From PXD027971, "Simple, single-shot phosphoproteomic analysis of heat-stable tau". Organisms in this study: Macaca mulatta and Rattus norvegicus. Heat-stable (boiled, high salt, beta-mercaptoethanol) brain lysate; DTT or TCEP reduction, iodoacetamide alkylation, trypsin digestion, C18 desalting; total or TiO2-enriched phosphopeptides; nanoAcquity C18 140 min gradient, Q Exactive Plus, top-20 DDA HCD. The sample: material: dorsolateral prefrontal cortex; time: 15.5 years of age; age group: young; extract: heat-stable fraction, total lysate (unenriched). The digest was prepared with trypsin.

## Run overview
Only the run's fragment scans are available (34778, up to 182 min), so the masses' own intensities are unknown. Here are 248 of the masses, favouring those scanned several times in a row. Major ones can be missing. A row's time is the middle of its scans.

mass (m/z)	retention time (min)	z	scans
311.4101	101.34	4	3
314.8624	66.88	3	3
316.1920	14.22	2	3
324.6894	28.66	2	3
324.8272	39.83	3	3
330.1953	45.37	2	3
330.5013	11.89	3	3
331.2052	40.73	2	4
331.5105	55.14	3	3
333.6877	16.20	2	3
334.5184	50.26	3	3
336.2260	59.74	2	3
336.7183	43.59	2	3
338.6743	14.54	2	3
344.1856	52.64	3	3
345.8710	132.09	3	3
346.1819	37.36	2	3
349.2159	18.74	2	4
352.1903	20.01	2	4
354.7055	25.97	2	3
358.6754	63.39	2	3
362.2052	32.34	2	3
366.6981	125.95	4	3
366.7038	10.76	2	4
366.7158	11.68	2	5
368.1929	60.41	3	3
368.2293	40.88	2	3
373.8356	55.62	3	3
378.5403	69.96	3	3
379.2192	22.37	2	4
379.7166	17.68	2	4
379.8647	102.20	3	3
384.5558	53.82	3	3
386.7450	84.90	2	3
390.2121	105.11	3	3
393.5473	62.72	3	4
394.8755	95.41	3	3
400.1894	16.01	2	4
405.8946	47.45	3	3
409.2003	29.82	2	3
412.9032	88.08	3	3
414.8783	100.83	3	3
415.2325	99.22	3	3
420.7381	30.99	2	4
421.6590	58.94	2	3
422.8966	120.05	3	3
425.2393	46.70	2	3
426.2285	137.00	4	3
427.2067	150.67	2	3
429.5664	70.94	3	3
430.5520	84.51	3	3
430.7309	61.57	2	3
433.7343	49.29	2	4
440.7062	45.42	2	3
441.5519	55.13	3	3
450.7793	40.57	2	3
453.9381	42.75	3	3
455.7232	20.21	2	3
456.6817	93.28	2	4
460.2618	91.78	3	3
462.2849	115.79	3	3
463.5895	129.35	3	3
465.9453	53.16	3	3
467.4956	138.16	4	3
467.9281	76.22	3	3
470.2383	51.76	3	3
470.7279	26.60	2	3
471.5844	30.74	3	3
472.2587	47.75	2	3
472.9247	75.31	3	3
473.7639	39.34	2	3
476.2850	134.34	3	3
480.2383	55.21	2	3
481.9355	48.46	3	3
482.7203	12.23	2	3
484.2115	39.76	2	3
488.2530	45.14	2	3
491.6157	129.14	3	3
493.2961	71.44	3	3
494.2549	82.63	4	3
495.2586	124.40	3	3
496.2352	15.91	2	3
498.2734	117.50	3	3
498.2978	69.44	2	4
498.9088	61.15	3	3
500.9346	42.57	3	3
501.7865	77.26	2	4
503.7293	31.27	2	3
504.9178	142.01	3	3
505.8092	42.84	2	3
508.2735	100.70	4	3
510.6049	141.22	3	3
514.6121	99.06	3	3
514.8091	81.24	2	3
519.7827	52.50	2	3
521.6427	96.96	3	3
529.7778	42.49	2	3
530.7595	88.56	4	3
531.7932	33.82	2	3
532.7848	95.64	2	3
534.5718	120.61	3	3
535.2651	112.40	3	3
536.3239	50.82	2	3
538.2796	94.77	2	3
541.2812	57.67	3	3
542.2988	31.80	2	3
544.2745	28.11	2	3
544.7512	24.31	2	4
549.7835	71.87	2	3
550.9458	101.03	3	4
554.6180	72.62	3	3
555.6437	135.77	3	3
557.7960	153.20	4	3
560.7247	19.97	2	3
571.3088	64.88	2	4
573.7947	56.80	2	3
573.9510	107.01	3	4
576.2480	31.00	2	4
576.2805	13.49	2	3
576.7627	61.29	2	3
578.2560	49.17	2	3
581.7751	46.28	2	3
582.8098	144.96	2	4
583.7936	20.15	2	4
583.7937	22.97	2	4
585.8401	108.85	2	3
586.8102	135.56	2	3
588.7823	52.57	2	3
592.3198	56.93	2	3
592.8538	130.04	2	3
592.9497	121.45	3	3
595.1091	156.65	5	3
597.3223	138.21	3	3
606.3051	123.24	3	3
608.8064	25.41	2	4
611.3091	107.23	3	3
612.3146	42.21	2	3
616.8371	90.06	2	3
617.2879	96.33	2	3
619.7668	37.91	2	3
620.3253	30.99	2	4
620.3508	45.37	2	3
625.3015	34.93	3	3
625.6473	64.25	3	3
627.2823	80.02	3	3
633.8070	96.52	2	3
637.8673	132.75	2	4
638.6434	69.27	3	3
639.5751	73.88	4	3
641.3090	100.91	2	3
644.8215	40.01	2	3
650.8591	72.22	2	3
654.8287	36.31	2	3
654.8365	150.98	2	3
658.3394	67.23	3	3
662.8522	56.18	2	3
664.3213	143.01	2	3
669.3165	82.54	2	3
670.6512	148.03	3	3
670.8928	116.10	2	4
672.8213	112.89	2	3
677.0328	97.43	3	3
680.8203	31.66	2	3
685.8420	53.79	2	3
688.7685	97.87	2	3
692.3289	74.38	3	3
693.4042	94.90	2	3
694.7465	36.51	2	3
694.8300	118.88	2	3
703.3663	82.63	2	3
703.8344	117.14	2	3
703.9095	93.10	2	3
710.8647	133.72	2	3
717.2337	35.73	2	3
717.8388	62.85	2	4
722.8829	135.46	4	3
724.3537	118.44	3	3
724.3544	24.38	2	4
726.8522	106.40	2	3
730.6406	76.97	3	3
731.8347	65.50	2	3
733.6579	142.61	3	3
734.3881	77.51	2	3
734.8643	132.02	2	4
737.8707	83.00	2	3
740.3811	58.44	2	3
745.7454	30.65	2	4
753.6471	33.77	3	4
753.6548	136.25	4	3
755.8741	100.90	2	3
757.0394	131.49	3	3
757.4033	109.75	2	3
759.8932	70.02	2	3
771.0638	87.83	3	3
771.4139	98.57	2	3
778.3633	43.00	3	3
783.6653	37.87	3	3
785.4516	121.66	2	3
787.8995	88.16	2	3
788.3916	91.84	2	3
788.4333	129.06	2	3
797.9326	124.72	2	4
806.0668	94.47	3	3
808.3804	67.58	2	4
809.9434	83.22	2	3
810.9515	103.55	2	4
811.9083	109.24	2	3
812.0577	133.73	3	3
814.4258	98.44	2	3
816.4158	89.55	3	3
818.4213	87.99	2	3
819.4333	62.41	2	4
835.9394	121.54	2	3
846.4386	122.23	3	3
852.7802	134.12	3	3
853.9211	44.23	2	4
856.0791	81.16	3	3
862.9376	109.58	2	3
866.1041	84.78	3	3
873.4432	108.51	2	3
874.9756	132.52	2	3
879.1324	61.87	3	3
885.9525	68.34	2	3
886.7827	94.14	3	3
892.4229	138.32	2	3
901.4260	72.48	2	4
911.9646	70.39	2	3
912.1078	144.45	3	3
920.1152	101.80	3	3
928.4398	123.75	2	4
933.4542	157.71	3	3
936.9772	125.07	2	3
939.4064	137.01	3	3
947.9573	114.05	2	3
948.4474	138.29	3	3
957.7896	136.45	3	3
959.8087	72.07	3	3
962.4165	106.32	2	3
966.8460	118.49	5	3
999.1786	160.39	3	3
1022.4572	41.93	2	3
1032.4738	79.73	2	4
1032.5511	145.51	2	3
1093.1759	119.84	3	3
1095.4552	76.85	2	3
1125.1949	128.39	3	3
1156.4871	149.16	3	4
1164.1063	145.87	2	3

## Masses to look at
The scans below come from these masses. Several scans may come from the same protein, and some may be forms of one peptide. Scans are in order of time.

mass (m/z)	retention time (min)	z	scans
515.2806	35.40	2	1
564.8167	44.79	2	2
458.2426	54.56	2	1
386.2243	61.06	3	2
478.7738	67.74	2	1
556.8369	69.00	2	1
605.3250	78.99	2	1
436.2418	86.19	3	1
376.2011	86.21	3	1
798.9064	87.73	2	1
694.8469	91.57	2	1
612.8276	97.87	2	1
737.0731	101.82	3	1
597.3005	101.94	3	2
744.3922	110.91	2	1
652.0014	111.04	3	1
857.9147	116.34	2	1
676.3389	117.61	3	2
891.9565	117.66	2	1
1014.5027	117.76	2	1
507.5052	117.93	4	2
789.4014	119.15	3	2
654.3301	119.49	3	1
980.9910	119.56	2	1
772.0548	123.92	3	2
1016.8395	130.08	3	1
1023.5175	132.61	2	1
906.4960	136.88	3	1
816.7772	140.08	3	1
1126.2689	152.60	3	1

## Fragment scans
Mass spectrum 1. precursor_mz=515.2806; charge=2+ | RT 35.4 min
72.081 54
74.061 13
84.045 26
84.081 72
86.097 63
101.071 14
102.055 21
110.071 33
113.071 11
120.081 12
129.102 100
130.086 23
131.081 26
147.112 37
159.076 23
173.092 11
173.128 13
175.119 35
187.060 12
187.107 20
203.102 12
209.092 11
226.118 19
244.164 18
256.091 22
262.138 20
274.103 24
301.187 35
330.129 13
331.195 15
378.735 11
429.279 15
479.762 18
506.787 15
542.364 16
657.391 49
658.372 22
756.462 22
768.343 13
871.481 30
Fragment ions:
147.112	y1+ +K
244.164	y2+ +P
301.187	y3+ +G
429.279	y4+ +K
542.364	y5+ +I
657.391	y6+ +D
756.462	y7+ +V
378.735	y7++
871.481	y8+ +D
479.762	y9++ +S
159.076	b2+ +AS
274.103	b3+ +D
129.102	y1-H2O+
130.086	y1-NH3+
256.091	b3-H2O+
131.081	a2+
330.129	internal-DVD
72.081	immonium V
84.081	immonium K-NH3
86.097	immonium L/I
Potential peptides:
1. ASDVDIKGPK - 99%

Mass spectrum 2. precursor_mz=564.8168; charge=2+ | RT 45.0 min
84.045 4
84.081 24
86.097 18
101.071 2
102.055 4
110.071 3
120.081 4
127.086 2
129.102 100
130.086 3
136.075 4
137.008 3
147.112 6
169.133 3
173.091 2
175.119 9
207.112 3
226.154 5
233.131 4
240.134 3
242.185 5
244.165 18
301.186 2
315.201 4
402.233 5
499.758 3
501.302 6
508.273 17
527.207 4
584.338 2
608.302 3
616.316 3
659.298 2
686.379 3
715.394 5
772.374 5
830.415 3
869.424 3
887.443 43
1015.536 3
Fragment ions:
147.112	y1+ +K
244.165	y2+ +P
315.201	y3+ +A
402.233	y4+ +S
501.302	y5+ +V
715.394	y7+ +VD
830.415	y8+ +D
887.443	y9+ +G
1015.536	y10+ +K
508.273	y10++
242.185	b2+ +IK
129.102	y1-H2O+
130.086	y1-NH3+
226.154	y2-H2O+
499.758	y10-NH3++
84.081	immonium K-NH3
86.097	immonium L/I
Potential peptides:
1. IKGDVDVSAPK - 65%
2. IKGDVDVTGPK - 35%
The fragments do not clearly separate these candidates.

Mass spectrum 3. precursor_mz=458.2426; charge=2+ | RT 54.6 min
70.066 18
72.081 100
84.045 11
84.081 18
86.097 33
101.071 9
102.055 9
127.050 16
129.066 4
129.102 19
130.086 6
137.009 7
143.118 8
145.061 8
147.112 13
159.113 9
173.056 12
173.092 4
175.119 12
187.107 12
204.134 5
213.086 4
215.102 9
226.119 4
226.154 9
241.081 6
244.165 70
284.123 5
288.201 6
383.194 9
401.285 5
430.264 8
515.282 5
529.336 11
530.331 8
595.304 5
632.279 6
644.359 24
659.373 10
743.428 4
Fragment ions:
147.112	y1+ +K
244.165	y2+ +P
430.264	y4+ +SV
529.336	y5+ +V
644.359	y6+ +D
743.428	y7+ +V
173.056	b2+ +GD
129.102	y1-H2O+
130.086	y1-NH3+
226.154	y2-H2O+
145.061	a2+
159.113	internal-VS-CO
187.107	internal-VS
215.102	internal-DV
70.066	immonium P
72.081	immonium V
84.081	immonium K-NH3
Potential peptides:
1. GDVDVSVPK - 99%

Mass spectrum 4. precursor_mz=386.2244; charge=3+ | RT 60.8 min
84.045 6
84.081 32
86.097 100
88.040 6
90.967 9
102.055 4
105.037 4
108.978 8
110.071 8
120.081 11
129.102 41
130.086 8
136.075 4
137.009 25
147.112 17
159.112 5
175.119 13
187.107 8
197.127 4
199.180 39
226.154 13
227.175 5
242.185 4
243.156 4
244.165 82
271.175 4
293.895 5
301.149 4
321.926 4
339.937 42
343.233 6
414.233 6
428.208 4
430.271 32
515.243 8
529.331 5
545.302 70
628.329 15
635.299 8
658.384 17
Relative to scan 3, this peptide measures about 241.18 Da heavier. Shared peaks include that scan's y1+, y2+ and y5+. Moved by the same mass: that scan's b2+ to 414.233 (b4+ here).
Fragment ions:
147.112	y1+ +K
244.165	y2+ +P
343.233	y3+ +V
529.331	y5+ +VS
242.185	b2+ +IK
414.233	b4+ +GD
628.329	b6+ +VD
129.102	y1-H2O+
130.086	y1-NH3+
226.154	y2-H2O+
301.149	internal-KGD
84.081	immonium K-NH3
86.097	immonium L/I
88.040	immonium D
Potential peptides:
1. IKGDVDVSVPK - 99%

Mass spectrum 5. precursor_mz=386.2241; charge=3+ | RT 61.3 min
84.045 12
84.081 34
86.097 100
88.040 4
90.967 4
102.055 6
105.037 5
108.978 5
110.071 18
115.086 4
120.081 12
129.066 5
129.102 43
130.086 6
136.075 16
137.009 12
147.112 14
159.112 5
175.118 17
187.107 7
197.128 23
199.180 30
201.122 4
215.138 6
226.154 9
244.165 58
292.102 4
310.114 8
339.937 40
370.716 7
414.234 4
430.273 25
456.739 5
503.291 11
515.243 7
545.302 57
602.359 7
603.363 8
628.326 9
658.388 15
Same precursor as scan 4. The peaks in common include scan 4's b4+, b6+, y1+ and y2+.
Fragment ions:
147.112	y1+ +K
244.165	y2+ +P
414.234	b4+
628.326	b6+ +VD
129.102	y1-H2O+
130.086	y1-NH3+
226.154	y2-H2O+
84.081	immonium K-NH3
86.097	immonium L/I
88.040	immonium D
Potential peptides:
1. IKGDVDVSVPK - 99%

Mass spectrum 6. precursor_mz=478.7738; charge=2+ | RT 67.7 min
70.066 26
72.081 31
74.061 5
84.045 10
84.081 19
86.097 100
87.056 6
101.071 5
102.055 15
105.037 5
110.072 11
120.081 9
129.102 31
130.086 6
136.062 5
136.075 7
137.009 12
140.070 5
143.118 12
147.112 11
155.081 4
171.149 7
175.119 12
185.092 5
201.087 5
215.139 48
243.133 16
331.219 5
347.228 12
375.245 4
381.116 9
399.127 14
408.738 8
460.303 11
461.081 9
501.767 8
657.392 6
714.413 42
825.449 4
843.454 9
Fragment ions:
147.112	y1+ +K
347.228	y3+ +SL
657.392	y6+ +PNV
714.413	y7+ +G
843.454	y8+ +E
243.133	b2+ +LE
129.102	y1-H2O+
130.086	y1-NH3+
825.449	y8-H2O+
215.139	a2+
155.081	internal-GP
70.066	immonium P
72.081	immonium V
84.045	immonium E-H2O
84.081	immonium K-NH3
86.097	immonium L/I
87.056	immonium N
102.055	immonium E
Potential peptides:
1. LEGPNVSLK - 99%

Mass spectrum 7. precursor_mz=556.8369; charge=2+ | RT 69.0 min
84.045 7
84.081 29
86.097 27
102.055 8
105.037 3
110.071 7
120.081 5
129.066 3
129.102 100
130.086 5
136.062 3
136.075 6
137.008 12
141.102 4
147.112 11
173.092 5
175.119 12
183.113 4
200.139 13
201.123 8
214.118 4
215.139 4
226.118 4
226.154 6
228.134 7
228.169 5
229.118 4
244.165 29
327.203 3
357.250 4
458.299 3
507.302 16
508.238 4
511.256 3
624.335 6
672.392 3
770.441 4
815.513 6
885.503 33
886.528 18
Fragment ions:
147.112	y1+ +K
244.165	y2+ +P
357.250	y3+ +L
458.299	y4+ +T
672.392	y6+ +DV
885.503	y9+ +GGV
507.302	y10++ +K
228.169	b2+ +VK
129.102	y1-H2O+
130.086	y1-NH3+
226.154	y2-H2O+
214.118	internal-GGV
84.081	immonium K-NH3
86.097	immonium L/I
Potential peptides:
1. VKGGVDVTLPK - 99%

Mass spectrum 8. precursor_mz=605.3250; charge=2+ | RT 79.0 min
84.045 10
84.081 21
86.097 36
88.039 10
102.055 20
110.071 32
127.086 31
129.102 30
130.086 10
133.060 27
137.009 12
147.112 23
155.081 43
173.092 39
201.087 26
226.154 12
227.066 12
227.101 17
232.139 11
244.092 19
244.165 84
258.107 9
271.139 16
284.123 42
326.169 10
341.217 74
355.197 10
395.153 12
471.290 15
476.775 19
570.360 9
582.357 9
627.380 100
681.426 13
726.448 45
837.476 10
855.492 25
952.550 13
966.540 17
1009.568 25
Fragment ions:
147.112	y1+ +K
244.165	y2+ +P
471.290	y4+ +NL
570.360	y5+ +V
627.380	y6+ +G
726.448	y7+ +V
855.492	y8+ +E
952.550	y9+ +P
476.775	y9++
1009.568	y10+ +G
201.087	b2+ +AE
258.107	b3+ +G
129.102	y1-H2O+
130.086	y1-NH3+
226.154	y2-H2O+
837.476	y8-H2O+
173.092	a2+
127.086	internal-GP-CO
155.081	internal-GP
227.101	internal-PE
271.139	internal-GVN
284.123	internal-EGP
326.169	internal-PEV
84.045	immonium E-H2O
84.081	immonium K-NH3
86.097	immonium L/I
102.055	immonium E
Potential peptides:
1. AEGPEVGVNLPK - 99%
Further peaks fit a co-eluting peptide: DQGPMVLQPPK, charge 2, m/z 605.32; its peaks: b2+ 244.092, y3+ 341.217, y5+ 582.357, y6+ 681.426, y9+ 966.540

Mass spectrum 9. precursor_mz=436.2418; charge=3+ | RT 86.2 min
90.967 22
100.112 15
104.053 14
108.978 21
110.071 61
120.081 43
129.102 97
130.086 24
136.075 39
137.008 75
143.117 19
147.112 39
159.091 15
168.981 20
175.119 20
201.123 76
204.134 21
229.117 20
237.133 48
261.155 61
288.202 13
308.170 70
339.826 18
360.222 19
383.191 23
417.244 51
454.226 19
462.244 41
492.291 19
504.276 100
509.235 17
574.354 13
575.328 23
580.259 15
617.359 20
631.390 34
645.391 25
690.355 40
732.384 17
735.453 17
Fragment ions:
147.112	y1+ +K
204.134	y2+ +G
261.155	y3+ +G
360.222	y4+ +V
417.244	y5+ +G
504.276	y6+ +S
617.359	y7+ +L
732.384	y8+ +D
237.133	b2+ +VH
308.170	b3+ +A
462.244	b5+ +PG
575.328	b6+ +L
690.355	b7+ +D
129.102	y1-H2O+
130.086	y1-NH3+
201.123	internal-LS
229.117	internal-LD
383.191	internal-PGLD
110.071	immonium H
Potential peptides:
1. VHAPGLDLSGVGGK - 99%

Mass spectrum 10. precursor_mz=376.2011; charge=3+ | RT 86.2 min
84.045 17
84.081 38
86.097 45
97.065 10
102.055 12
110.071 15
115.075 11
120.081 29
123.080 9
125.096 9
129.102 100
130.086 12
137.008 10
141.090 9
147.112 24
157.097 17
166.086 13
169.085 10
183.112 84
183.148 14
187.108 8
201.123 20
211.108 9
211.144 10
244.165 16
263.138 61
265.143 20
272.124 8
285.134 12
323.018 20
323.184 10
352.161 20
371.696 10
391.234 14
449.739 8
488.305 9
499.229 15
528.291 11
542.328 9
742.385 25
Fragment ions:
147.112	y1+ +K
244.165	y2+ +P
391.234	y3+ +F
528.291	y4+ +H
742.385	y6+ +DV
371.696	y6++
449.739	y8++ +GV
129.102	y1-H2O+
130.086	y1-NH3+
211.108	b2-H2O+
102.055	a1+
201.123	a2+
272.124	internal-GVD
352.161	internal-DVH
499.229	internal-DVHF
84.045	immonium E-H2O
84.081	immonium K-NH3
110.071	immonium H
120.081	immonium F
Potential peptides:
1. EVGVDVHFPK - 99%

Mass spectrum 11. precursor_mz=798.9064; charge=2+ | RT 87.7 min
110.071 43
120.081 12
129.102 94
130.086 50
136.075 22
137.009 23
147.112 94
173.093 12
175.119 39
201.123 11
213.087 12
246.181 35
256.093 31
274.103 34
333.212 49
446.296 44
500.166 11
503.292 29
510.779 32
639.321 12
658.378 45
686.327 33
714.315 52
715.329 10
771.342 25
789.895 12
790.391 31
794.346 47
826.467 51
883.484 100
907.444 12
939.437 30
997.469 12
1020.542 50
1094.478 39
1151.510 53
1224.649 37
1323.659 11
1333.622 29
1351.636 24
Fragment ions:
147.112	y1+ +K
246.181	y2+ +V
333.212	y3+ +S
446.296	y4+ +I
658.378	y6+ +PD
826.467	y8+ +PA
883.484	y9+ +G
1020.542	y10+ +H
510.779	y10++
1224.649	y12+ +GF
274.103	b3+ +GSE
714.315	b7+
771.342	b8+ +G
939.437	b10+ +PA
1151.510	b12+ +PD
1351.636	b14+ +IS
129.102	y1-H2O+
130.086	y1-NH3+
256.093	b3-H2O+
1333.622	b14-H2O+
686.327	a7+
789.895	precursor-H2O++
790.391	precursor-NH3++
201.123	internal-IS
213.087	internal-PD
110.071	immonium H
120.081	immonium F
Potential peptides:
1. GSEVGFHGPAPDISVK - 99%

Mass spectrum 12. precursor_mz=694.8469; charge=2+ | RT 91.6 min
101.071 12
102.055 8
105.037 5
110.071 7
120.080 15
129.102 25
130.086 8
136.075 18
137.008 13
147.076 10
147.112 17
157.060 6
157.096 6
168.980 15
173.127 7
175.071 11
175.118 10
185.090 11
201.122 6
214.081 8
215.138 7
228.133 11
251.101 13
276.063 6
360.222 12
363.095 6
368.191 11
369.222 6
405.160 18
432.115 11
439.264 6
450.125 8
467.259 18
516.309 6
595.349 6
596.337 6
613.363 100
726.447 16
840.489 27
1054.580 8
Fragment ions:
147.112	y1+ +K
360.222	y3+ +NV
516.309	y5+ +GV
613.363	y6+ +P
726.447	y7+ +L
840.489	y8+ +N
1054.580	y10+ +DV
175.071	b2+ +SS
450.125	b5+ +GCD
129.102	y1-H2O+
130.086	y1-NH3+
596.337	y6-NH3+
157.060	b2-H2O+
214.081	b3-H2O+
432.115	b5-H2O+
147.076	a2+
157.096	internal-GV
228.133	internal-NL
276.063	internal-GCD
363.095	internal-SGCD
368.191	internal-PGVN
467.259	internal-PGVNV
Potential peptides:
1. SSGCDVNLPGVNVK - 99%

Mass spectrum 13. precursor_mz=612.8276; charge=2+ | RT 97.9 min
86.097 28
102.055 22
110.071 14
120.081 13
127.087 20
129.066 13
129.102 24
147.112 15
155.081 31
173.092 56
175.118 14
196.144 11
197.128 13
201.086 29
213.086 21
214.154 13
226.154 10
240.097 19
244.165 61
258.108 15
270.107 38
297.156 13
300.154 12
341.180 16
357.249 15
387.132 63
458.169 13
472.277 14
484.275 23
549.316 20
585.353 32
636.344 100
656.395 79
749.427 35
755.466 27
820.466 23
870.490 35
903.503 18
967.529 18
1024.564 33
Fragment ions:
147.112	y1+ +K
244.165	y2+ +P
357.249	y3+ +L
472.277	y4+ +D
585.353	y5+ +L
656.395	y6+ +A
755.466	y7+ +V
870.490	y8+ +D
484.275	y9++ +P
1024.564	y10+ +G
201.086	b2+ +AE
258.108	b3+ +G
129.102	y1-H2O+
226.154	y2-H2O+
240.097	b3-H2O+
173.092	a2+
127.087	internal-GP-CO
155.081	internal-GP
213.086	internal-PD
270.107	internal-GPD
300.154	internal-ALD
86.097	immonium L/I
102.055	immonium E
Potential peptides:
1. AEGPDVALDLPK - 99%
Further peaks fit a co-eluting peptide: EQM[+15.9949]AISGGFIR, charge 2, m/z 612.80; its peaks: y1+ 175.118, y5+ 549.316, y6+ 636.344, y7+ 749.427, y8+ 820.466

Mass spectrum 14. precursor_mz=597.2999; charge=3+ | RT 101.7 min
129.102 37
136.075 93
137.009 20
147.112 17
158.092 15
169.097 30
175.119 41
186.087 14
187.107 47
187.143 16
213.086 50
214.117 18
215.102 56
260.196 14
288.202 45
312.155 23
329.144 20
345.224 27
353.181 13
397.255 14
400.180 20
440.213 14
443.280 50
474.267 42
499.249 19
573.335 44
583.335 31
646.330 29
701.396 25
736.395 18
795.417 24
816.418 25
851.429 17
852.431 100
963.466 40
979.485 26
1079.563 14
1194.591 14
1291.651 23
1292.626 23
Fragment ions:
147.112	y1+ +K
260.196	y2+ +L
397.255	y3+ +H
583.335	y4+ +W
795.417	y6+ +PD
852.431	y7+ +G
1079.563	y9+ +VQ
1194.591	y10+ +D
1291.651	y11+ +P
646.330	y11++
215.102	b2+ +VD
499.249	b5+ +VNA
129.102	y1-H2O+
963.466	y8-NH3+
187.107	a2+
312.155	internal-PDV
329.144	internal-DVN
400.180	internal-DVNA
440.213	internal-PDVQ
Potential peptides:
1. VDVNAPDVQGPDWHLK - 99%

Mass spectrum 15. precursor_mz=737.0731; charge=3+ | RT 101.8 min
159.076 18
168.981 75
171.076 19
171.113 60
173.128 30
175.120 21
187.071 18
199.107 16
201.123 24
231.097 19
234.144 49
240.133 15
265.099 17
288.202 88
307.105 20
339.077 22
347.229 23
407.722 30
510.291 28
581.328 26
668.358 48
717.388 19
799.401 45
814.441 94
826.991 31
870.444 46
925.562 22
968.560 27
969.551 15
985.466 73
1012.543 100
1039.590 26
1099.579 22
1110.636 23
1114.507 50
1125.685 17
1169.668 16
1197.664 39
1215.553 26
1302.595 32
Fragment ions:
175.120	y1+ +R
288.202	y2+ +I
717.388	y7+
814.441	y8+ +P
407.722	y8++
1012.543	y10+ +PT
1099.579	y11+ +S
870.444	y19++
201.123	b2+ +TV
968.560	b10+
1039.590	b11+ +A
1110.636	b12+ +A
1197.664	b13+ +S
173.128	a2+
1169.668	a13+
159.076	internal-AS
199.107	internal-PT
Potential peptides:
1. TVIRLPSGSGAASPTPGSAVDIR - 90%
Further peaks fit a co-eluting peptide: GLSTEDAMSAYISK, charge 2, m/z 736.85; its peaks: b2+ 171.113, y2+ 234.144, y3+ 347.229, y4+ 510.291, y5+ 581.328, y6+ 668.358, y7+ 799.401, y9+ 985.466, y10+ 1114.507, y11+ 1215.553, y12+ 1302.595

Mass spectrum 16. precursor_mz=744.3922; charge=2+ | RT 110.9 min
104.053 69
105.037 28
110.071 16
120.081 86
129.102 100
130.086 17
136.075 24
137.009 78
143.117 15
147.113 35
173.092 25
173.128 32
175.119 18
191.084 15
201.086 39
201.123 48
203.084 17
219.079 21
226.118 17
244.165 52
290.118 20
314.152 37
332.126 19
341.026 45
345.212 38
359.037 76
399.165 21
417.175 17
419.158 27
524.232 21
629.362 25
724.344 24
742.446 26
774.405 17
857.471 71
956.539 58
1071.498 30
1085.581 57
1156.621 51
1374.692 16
Fragment ions:
147.113	y1+ +K
244.165	y2+ +P
345.212	y3+ +T
629.362	y6+ +NVA
742.446	y7+ +L
857.471	y8+ +D
956.539	y9+ +V
1085.581	y10+ +E
1156.621	y11+ +A
1374.692	y13+ +SM
201.123	b2+ +IS
129.102	y1-H2O+
130.086	y1-NH3+
314.152	b3-H2O+
173.128	a2+
173.092	internal-AT
191.084	internal-SM-CO
201.086	internal-AE
203.084	internal-MA
219.079	internal-SM
290.118	internal-SMA
332.126	internal-MAE
419.158	internal-SMAE
104.053	immonium M
Potential peptides:
1. ISMAEVDLNVATPK - 99%

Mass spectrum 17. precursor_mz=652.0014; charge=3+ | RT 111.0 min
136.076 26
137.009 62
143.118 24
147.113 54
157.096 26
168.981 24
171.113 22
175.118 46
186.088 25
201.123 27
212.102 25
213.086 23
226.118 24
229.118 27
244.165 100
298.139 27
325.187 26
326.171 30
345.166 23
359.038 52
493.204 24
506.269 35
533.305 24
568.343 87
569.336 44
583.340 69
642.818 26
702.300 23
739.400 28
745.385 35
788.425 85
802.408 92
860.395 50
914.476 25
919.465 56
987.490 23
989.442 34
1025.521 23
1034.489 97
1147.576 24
Fragment ions:
147.113	y1+ +K
533.305	y4+ +WSL
745.385	y6+ +PD
802.408	y7+ +G
987.490	y9+ +GQ
739.400	b7+
919.465	y17-NH3++
Potential peptides:
1. VDIKAPDVEGQGPDWSLK - 90%

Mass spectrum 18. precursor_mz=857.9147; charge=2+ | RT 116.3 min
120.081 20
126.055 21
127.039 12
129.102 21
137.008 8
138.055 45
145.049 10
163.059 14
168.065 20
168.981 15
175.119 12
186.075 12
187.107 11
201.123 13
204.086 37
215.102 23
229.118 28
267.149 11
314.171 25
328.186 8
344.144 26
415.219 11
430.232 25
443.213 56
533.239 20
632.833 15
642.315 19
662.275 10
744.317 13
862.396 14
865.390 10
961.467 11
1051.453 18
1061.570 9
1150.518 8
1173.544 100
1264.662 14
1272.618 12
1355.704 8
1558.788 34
Fragment ions:
430.232	y4+
533.239	y5+ +C
662.275	y6+ +E
862.396	y8+ +SL
961.467	y9+ +V
1173.544	y11+ +PD
1272.618	y12+ +V
215.102	b2+ +VD
314.171	b3+ +V
443.213	b4+ +E
129.102	y1-H2O+
187.107	a2+
415.219	a4+
328.186	internal-VEV
344.144	internal-DVE
Potential peptides:
1. VDVEVPDVSLECPEGK - 99%

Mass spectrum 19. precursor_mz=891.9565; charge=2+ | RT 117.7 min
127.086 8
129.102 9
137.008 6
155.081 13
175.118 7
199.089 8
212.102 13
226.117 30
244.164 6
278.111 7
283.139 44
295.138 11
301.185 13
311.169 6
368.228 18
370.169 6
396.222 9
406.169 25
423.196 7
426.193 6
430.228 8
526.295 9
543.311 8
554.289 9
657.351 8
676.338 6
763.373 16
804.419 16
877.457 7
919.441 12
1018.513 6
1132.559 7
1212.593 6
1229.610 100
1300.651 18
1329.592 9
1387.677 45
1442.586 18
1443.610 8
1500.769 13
Fragment ions:
244.164	y2+ +PK
301.185	y3+ +G
430.228	y4+ +E
543.311	y5+ +L
657.351	y6+ +N
804.419	y7+ +F
919.441	y8+ +D
1018.513	y9+ +V
1132.559	y10+ +N
1229.610	y11+ +P
1300.651	y12+ +A
1387.677	y13+ +S
1500.769	y14+ +I
155.081	b2+ +GP
283.139	b3+ +Q
396.222	b4+ +I
554.289	b6+ +SA
129.102	y1-H2O+
1212.593	y11-NH3+
127.086	a2+
368.228	a4+
526.295	a6+
212.102	internal-PN
226.117	internal-PQ
311.169	internal-PNV
370.169	internal-SAPN
426.193	internal-PNVD
Potential peptides:
1. GPQISAPNVDFNLEGPK - 99%

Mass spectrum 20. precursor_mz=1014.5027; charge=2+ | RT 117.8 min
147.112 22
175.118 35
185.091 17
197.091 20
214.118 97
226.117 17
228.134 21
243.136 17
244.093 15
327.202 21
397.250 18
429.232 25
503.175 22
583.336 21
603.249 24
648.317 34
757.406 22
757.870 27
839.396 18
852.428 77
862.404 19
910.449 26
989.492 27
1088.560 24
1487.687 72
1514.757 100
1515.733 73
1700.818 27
Fragment ions:
147.112	y1+ +K
397.250	y3+ +HL
583.336	y4+ +W
852.428	y7+ +GPD
989.492	y8+ +H
1088.560	y9+ +V
757.870	y13++
1700.818	y15+ +DA
214.118	b2+ +VN
327.202	b3+ +I
197.091	b2-NH3+
228.134	internal-NI
Potential peptides:
1. VNIDAPDVDVHGPDWHLK isolated at M+1 - 99%

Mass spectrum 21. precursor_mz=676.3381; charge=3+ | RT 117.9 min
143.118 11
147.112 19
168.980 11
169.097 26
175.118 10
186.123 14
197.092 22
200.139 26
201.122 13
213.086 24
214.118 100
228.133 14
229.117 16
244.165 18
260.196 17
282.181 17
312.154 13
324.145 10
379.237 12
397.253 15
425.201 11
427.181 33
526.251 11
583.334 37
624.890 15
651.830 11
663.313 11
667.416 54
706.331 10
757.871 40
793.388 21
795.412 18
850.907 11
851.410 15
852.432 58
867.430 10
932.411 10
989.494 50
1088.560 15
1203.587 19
Fragment ions:
147.112	y1+ +K
260.196	y2+ +L
397.253	y3+ +H
583.334	y4+ +W
795.412	y6+ +PD
852.432	y7+ +G
989.494	y8+ +H
1088.560	y9+ +V
1203.587	y10+ +D
651.830	y11++ +V
757.871	y13++ +PD
793.388	y14++ +A
850.907	y15++ +D
214.118	b2+ +VN
197.092	b2-NH3+
425.201	b4-NH3+
186.123	a2+
169.097	internal-AP
200.139	internal-NI-CO
201.122	internal-ID-CO
213.086	internal-PD
228.133	internal-NI
229.117	internal-ID
312.154	internal-PDV
324.145	internal-WH
427.181	internal-PDVD
526.251	internal-PDVDV
851.410	y15++ 13C
Potential peptides:
1. VNIDAPDVDVHGPDWHLK - 99%

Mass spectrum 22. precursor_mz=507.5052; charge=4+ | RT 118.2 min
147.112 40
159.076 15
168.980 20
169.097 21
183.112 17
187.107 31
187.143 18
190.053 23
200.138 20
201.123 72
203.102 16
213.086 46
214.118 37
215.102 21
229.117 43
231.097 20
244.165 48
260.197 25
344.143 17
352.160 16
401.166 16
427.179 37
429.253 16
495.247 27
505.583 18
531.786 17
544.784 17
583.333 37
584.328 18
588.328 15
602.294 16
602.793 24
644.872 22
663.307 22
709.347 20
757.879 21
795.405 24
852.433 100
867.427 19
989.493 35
Same neutral mass as scan 21, in a different charge state and at about the same time. Shared peaks include scan 21's b2+, y1+, y2+, y4+, y6+, y7+ and y8+.
Fragment ions:
147.112	y1+ +K
260.197	y2+ +L
583.333	y4+ +WH
795.405	y6+ +PD
852.433	y7+ +G
989.493	y8+ +H
495.247	y8++
544.784	y9++ +V
602.294	y10++ +D
709.347	y12++ +DV
505.583	y13+++ +P
214.118	b2+ +VN
352.160	internal-DVH
427.179	internal-PDVD
663.307	internal-PDVDVH
Potential peptides:
1. VNIDAPDVDVHGPDWHLK - 99%

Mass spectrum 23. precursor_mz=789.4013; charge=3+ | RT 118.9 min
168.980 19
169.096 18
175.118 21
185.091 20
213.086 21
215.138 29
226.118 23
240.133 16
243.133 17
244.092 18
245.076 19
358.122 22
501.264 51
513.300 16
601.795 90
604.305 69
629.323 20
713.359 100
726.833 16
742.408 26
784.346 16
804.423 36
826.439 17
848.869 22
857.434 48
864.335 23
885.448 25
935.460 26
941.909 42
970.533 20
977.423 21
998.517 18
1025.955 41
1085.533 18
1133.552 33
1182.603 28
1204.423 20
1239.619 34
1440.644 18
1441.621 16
Fragment ions:
501.264	y5+
629.323	y6+ +Q
742.408	y7+ +L
857.434	y8+ +D
1085.533	y10+ +DI
1182.603	y11+ +P
1239.619	y12+ +G
513.300	b5+
885.448	b9+
Potential peptides:
1. IKGDVPSMGLEGPDIDLQGPEAK - 99%

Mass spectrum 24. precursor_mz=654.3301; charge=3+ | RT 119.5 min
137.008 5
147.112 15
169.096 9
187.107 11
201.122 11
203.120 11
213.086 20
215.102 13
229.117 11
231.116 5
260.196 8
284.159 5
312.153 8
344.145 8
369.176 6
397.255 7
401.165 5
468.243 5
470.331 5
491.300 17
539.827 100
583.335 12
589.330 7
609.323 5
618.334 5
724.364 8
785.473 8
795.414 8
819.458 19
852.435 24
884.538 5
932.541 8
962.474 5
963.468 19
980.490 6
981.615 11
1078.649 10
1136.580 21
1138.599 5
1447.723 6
Fragment ions:
147.112	y1+ +K
260.196	y2+ +L
397.255	y3+ +H
583.335	y4+ +W
795.414	y6+ +PD
852.435	y7+ +G
980.490	y8+ +Q
1136.580	y10+ +GV
618.334	y11++ +V
1447.723	y13+ +PD
724.364	y13++
215.102	b2+ +VD
962.474	y8-H2O+
609.323	y11-H2O++
963.468	b10-H2O+
187.107	a2+
312.153	internal-PDV
344.145	internal-DID
369.176	internal-PDVG
468.243	internal-PDVGV
Potential peptides:
1. VDIDAPDVGVQGPDWHLK - 99%
Further peaks fit a co-eluting peptide: MVPPVEVSPLIK, charge 2, m/z 654.88; its peaks: b2+ 231.116, y4+ 470.331, y7+ 785.473, y8+ 884.538, y10+ 1078.649

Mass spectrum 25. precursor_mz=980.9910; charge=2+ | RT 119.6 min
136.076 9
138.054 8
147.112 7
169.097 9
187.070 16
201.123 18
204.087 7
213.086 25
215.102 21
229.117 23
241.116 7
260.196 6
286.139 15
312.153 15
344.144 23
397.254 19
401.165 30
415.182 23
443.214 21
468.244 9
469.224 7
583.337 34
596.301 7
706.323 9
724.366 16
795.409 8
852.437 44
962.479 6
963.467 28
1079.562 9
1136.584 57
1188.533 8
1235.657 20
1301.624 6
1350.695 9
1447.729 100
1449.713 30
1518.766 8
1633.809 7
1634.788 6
Same neutral mass as scan 24, at another charge and at about the same time. Recurring here: that scan's y2+, y3+, y4+, y6+, y7+, y10+, y13+ and y13++.
Fragment ions:
147.112	y1+ +K
260.196	y2+ +L
397.254	y3+ +H
583.337	y4+ +W
795.409	y6+ +PD
852.437	y7+ +G
1079.562	y9+ +VQ
1136.584	y10+ +G
1235.657	y11+ +V
1350.695	y12+ +D
1447.729	y13+ +P
724.366	y13++
1518.766	y14+ +A
1633.809	y15+ +D
215.102	b2+ +VD
443.214	b4+ +ID
962.479	y8-H2O+
963.467	b10-H2O+
169.097	internal-AP
187.070	internal-DA
201.123	internal-DI-CO
213.086	internal-PD
229.117	internal-DI
312.153	internal-PDV
344.144	internal-DID
415.182	internal-DIDA
468.244	internal-PDVGV
596.301	internal-PDVGVQ
Potential peptides:
1. VDIDAPDVGVQGPDWHLK - 99%

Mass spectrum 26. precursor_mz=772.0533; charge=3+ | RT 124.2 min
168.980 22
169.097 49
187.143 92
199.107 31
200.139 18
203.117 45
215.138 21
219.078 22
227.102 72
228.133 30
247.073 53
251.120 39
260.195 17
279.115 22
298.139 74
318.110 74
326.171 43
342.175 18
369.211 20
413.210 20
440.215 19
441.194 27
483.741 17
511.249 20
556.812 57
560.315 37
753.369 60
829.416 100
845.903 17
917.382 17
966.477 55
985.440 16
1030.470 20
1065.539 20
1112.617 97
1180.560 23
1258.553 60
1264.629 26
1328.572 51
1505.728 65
Fragment ions:
260.195	y2+ +LK
560.315	y4+ +WN
829.416	y7+ +GPD
966.477	y8+ +H
483.741	y8++
1065.539	y9+ +V
1180.560	y10+ +D
1505.728	y13+ +PEV
753.369	y13++
845.903	y15++ +NA
169.097	b2+ +AP
298.139	b3+ +E
511.249	b5+ +VN
326.171	internal-PEV
342.175	internal-NLN
413.210	internal-NLNA
440.215	internal-PEVN
441.194	internal-PEVD
Potential peptides:
1. APEVNLNAPEVDVHGPDWNLK - 99%

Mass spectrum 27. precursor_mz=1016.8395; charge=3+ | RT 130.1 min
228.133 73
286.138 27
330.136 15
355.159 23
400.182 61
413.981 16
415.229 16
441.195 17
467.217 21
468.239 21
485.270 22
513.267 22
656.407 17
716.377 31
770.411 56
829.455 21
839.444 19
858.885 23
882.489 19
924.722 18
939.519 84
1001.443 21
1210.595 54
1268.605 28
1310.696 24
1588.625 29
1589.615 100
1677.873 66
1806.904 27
Fragment ions:
656.407	y7+
882.489	y9+ +PE
939.519	y10+ +G
1677.873	y17+
839.444	y17++
1806.904	y18+ +E
286.138	b3+ +GDI
400.182	b4+ +N
513.267	b5+ +I
485.270	a5+
228.133	internal-GGL
Potential peptides:
1. GDINIEGPSMNIEGPELNVEGPEGGLKGPK isolated at M+1 - 80%
2. GDINIEGPSMN[+0.9840]IEGPELNVEGPEGGLKGPK - 5%
A deamidated peptide is hard to tell from a heavier isotope of the unmodified one.

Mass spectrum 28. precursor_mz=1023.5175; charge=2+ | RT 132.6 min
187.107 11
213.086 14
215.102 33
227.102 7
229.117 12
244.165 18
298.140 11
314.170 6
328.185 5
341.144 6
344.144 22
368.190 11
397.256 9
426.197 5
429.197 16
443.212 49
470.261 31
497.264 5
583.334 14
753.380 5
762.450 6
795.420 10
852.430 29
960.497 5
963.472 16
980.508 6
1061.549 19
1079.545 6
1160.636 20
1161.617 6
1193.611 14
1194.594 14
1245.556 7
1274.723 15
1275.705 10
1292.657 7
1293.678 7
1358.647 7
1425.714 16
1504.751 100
Fragment ions:
397.256	y3+ +HLK
583.334	y4+ +W
795.420	y6+ +PD
852.430	y7+ +G
980.508	y8+ +Q
1079.545	y9+ +V
1193.611	y10+ +N
1292.657	y11+ +V
1504.751	y13+ +PD
215.102	b2+ +VD
328.185	b3+ +I
443.212	b4+ +D
1194.594	b11+
963.472	y8-NH3+
1061.549	y9-H2O+
187.107	a2+
213.086	internal-PD
229.117	internal-DI
344.144	internal-DID
426.197	internal-PDVN
Potential peptides:
1. VDIDVPDVNVQGPDWHLK - 99%

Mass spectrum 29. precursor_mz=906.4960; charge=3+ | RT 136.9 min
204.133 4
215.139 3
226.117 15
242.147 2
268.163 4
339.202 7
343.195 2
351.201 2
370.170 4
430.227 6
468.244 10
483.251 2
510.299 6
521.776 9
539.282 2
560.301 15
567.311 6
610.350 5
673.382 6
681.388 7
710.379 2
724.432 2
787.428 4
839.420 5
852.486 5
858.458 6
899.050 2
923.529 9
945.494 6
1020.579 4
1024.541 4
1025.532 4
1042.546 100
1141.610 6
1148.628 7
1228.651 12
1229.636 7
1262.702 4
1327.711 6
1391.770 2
Fragment ions:
204.133	y2+ +GK
560.301	y6+
673.382	y7+ +I
787.428	y8+ +N
858.458	y9+ +A
945.494	y10+ +S
1042.546	y11+ +P
521.776	y11++
1141.610	y12+ +V
1228.651	y13+ +S
1327.711	y14+ +V
510.299	b6+
724.432	b8+ +TI
852.486	b9+ +Q
923.529	b10+ +A
1020.579	b11+ +P
1148.628	b12+ +Q
1024.541	y11-H2O+
226.117	b3-NH3+
215.139	internal-LT
242.147	internal-IQ
268.163	internal-PGL
339.202	internal-PQL
343.195	internal-TIQ
370.170	internal-PSAN
468.244	internal-PQLE
483.251	internal-PSANI
567.311	internal-PQLEV
610.350	internal-PGLTIQ
Potential peptides:
1. GGKPGLTIQAPQLEVSVPSANIGGLEGK - 99%

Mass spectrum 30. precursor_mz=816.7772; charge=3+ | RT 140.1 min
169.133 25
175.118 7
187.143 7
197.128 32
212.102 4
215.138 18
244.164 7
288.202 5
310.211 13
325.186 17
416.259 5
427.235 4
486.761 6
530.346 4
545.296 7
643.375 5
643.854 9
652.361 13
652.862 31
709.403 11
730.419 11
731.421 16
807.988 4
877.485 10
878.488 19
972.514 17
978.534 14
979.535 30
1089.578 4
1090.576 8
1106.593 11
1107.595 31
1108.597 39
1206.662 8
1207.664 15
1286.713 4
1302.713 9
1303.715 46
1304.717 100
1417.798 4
Fragment ions:
244.164	y2+ +PK
972.514	y9+
486.761	y9++
978.534	b10-NH3+
215.138	a2+
Potential peptides:
1. LEGPNVSLKGPGVDLPSVNLSMPK - 60%
2. anything else - 40%
Further peaks fit a co-eluting peptide: ITIPVQTFSNLQIR, charge 2, m/z 815.47; its peaks: y1+ 175.118, y2+ 288.202, y3+ 416.259, y6+ 730.419, y7+ 877.485, y9+ 1106.593, y11+ 1302.713

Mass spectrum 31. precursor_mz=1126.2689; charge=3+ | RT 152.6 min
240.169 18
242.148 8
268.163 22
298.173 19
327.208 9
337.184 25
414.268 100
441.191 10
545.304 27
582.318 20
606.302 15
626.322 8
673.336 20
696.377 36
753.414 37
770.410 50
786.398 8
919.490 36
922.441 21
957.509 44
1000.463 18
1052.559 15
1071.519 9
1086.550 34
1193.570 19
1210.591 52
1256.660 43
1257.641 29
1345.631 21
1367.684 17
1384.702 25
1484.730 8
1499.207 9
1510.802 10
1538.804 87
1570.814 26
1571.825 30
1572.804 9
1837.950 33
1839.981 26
Fragment ions:
414.268	y4+
545.304	y5+ +M
337.184	y6++ +Q
957.509	y9+ +GNL
1086.550	y10+ +E
1256.660	y12+ +GL
1384.702	y13+ +Q
1570.814	y15+ +SV
1837.950	y18+ +PGI
919.490	y18++
786.398	b9+
1538.804	b18+
1367.684	y13-NH3+
626.322	b14-NH3++
1510.802	a18+
242.148	internal-LQ
268.163	internal-PGI
298.173	internal-PTV
582.318	internal-PGISVQ
1571.825	y15+ 13C
Potential peptides:
1. GSLGATGEIKGPTVGGGVPGISVQGLEGNLQMPGIK isolated at M+1 - 90%

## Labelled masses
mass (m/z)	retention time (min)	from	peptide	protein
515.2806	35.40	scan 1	ASDVDIKGPK	AHNAK
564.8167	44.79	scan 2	IKGDVDVSAPK (uncertain)	AHNAK, if the peptide is right
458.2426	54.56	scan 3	GDVDVSVPK	AHNAK
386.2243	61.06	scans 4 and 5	IKGDVDVSVPK	AHNAK
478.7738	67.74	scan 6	LEGPNVSLK	AHNAK
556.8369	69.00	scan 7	VKGGVDVTLPK	AHNAK
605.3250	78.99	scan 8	AEGPEVGVNLPK	AHNAK
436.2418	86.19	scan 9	VHAPGLDLSGVGGK	AHNAK
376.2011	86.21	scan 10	EVGVDVHFPK	AHNAK
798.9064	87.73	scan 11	GSEVGFHGPAPDISVK	AHNAK
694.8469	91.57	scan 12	SSGCDVNLPGVNVK	AHNAK
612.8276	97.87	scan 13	AEGPDVALDLPK	AHNAK
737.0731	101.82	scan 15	TVIRLPSGSGAASPTPGSAVDIR	AHNAK
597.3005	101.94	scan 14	VDVNAPDVQGPDWHLK	AHNAK
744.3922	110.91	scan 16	ISMAEVDLNVATPK	AHNAK
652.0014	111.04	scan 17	VDIKAPDVEGQGPDWSLK	AHNAK
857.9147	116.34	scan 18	VDVEVPDVSLECPEGK	AHNAK
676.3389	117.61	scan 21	VNIDAPDVDVHGPDWHLK	AHNAK
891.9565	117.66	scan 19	GPQISAPNVDFNLEGPK	AHNAK
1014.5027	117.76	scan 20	VNIDAPDVDVHGPDWHLK isolated at M+1	AHNAK
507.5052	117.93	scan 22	VNIDAPDVDVHGPDWHLK	AHNAK
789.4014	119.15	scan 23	IKGDVPSMGLEGPDIDLQGPEAK	AHNAK
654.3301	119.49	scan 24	VDIDAPDVGVQGPDWHLK	AHNAK
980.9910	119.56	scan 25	VDIDAPDVGVQGPDWHLK	AHNAK
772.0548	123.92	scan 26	APEVNLNAPEVDVHGPDWNLK	AHNAK
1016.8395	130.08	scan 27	GDINIEGPSMNIEGPELNVEGPEGGLKGPK isolated at M+1 (uncertain)	AHNAK
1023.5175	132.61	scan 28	VDIDVPDVNVQGPDWHLK	AHNAK
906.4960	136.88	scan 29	GGKPGLTIQAPQLEVSVPSANIGGLEGK	AHNAK
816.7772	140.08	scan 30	LEGPNVSLKGPGVDLPSVNLSMPK (uncertain)	AHNAK, if the peptide is right
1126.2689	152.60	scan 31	GSLGATGEIKGPTVGGGVPGISVQGLEGNLQMPGIK isolated at M+1	AHNAK

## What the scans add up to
- Scans 1, 3, 4, 5, 6, 7, 8, 9, 10, 11, 12, 13, 14, 15, 16, 17, 18, 19, 20, 21, 22, 23, 24, 25, 26, 27, 28, 29 and 31: 25 peptides of AHNAK nucleoprotein (AHNAK, F6S2X3). These scans cover residues 205-227, 344-371, 571-595, 734-751, 1111-1128, 1484-1493, 1671-1679, 1999-2009, 2214-2229, 2429-2444, 2460-2471, 2555-2572, 2811-2828, 3388-3408, 3424-3465, 5143-5165, 5208-5216, 5259-5272, 5379-5395, 5398-5447, 5464-5479 and 5612-5621 of its 5825 residues. Scans 2 and 30 may belong here too.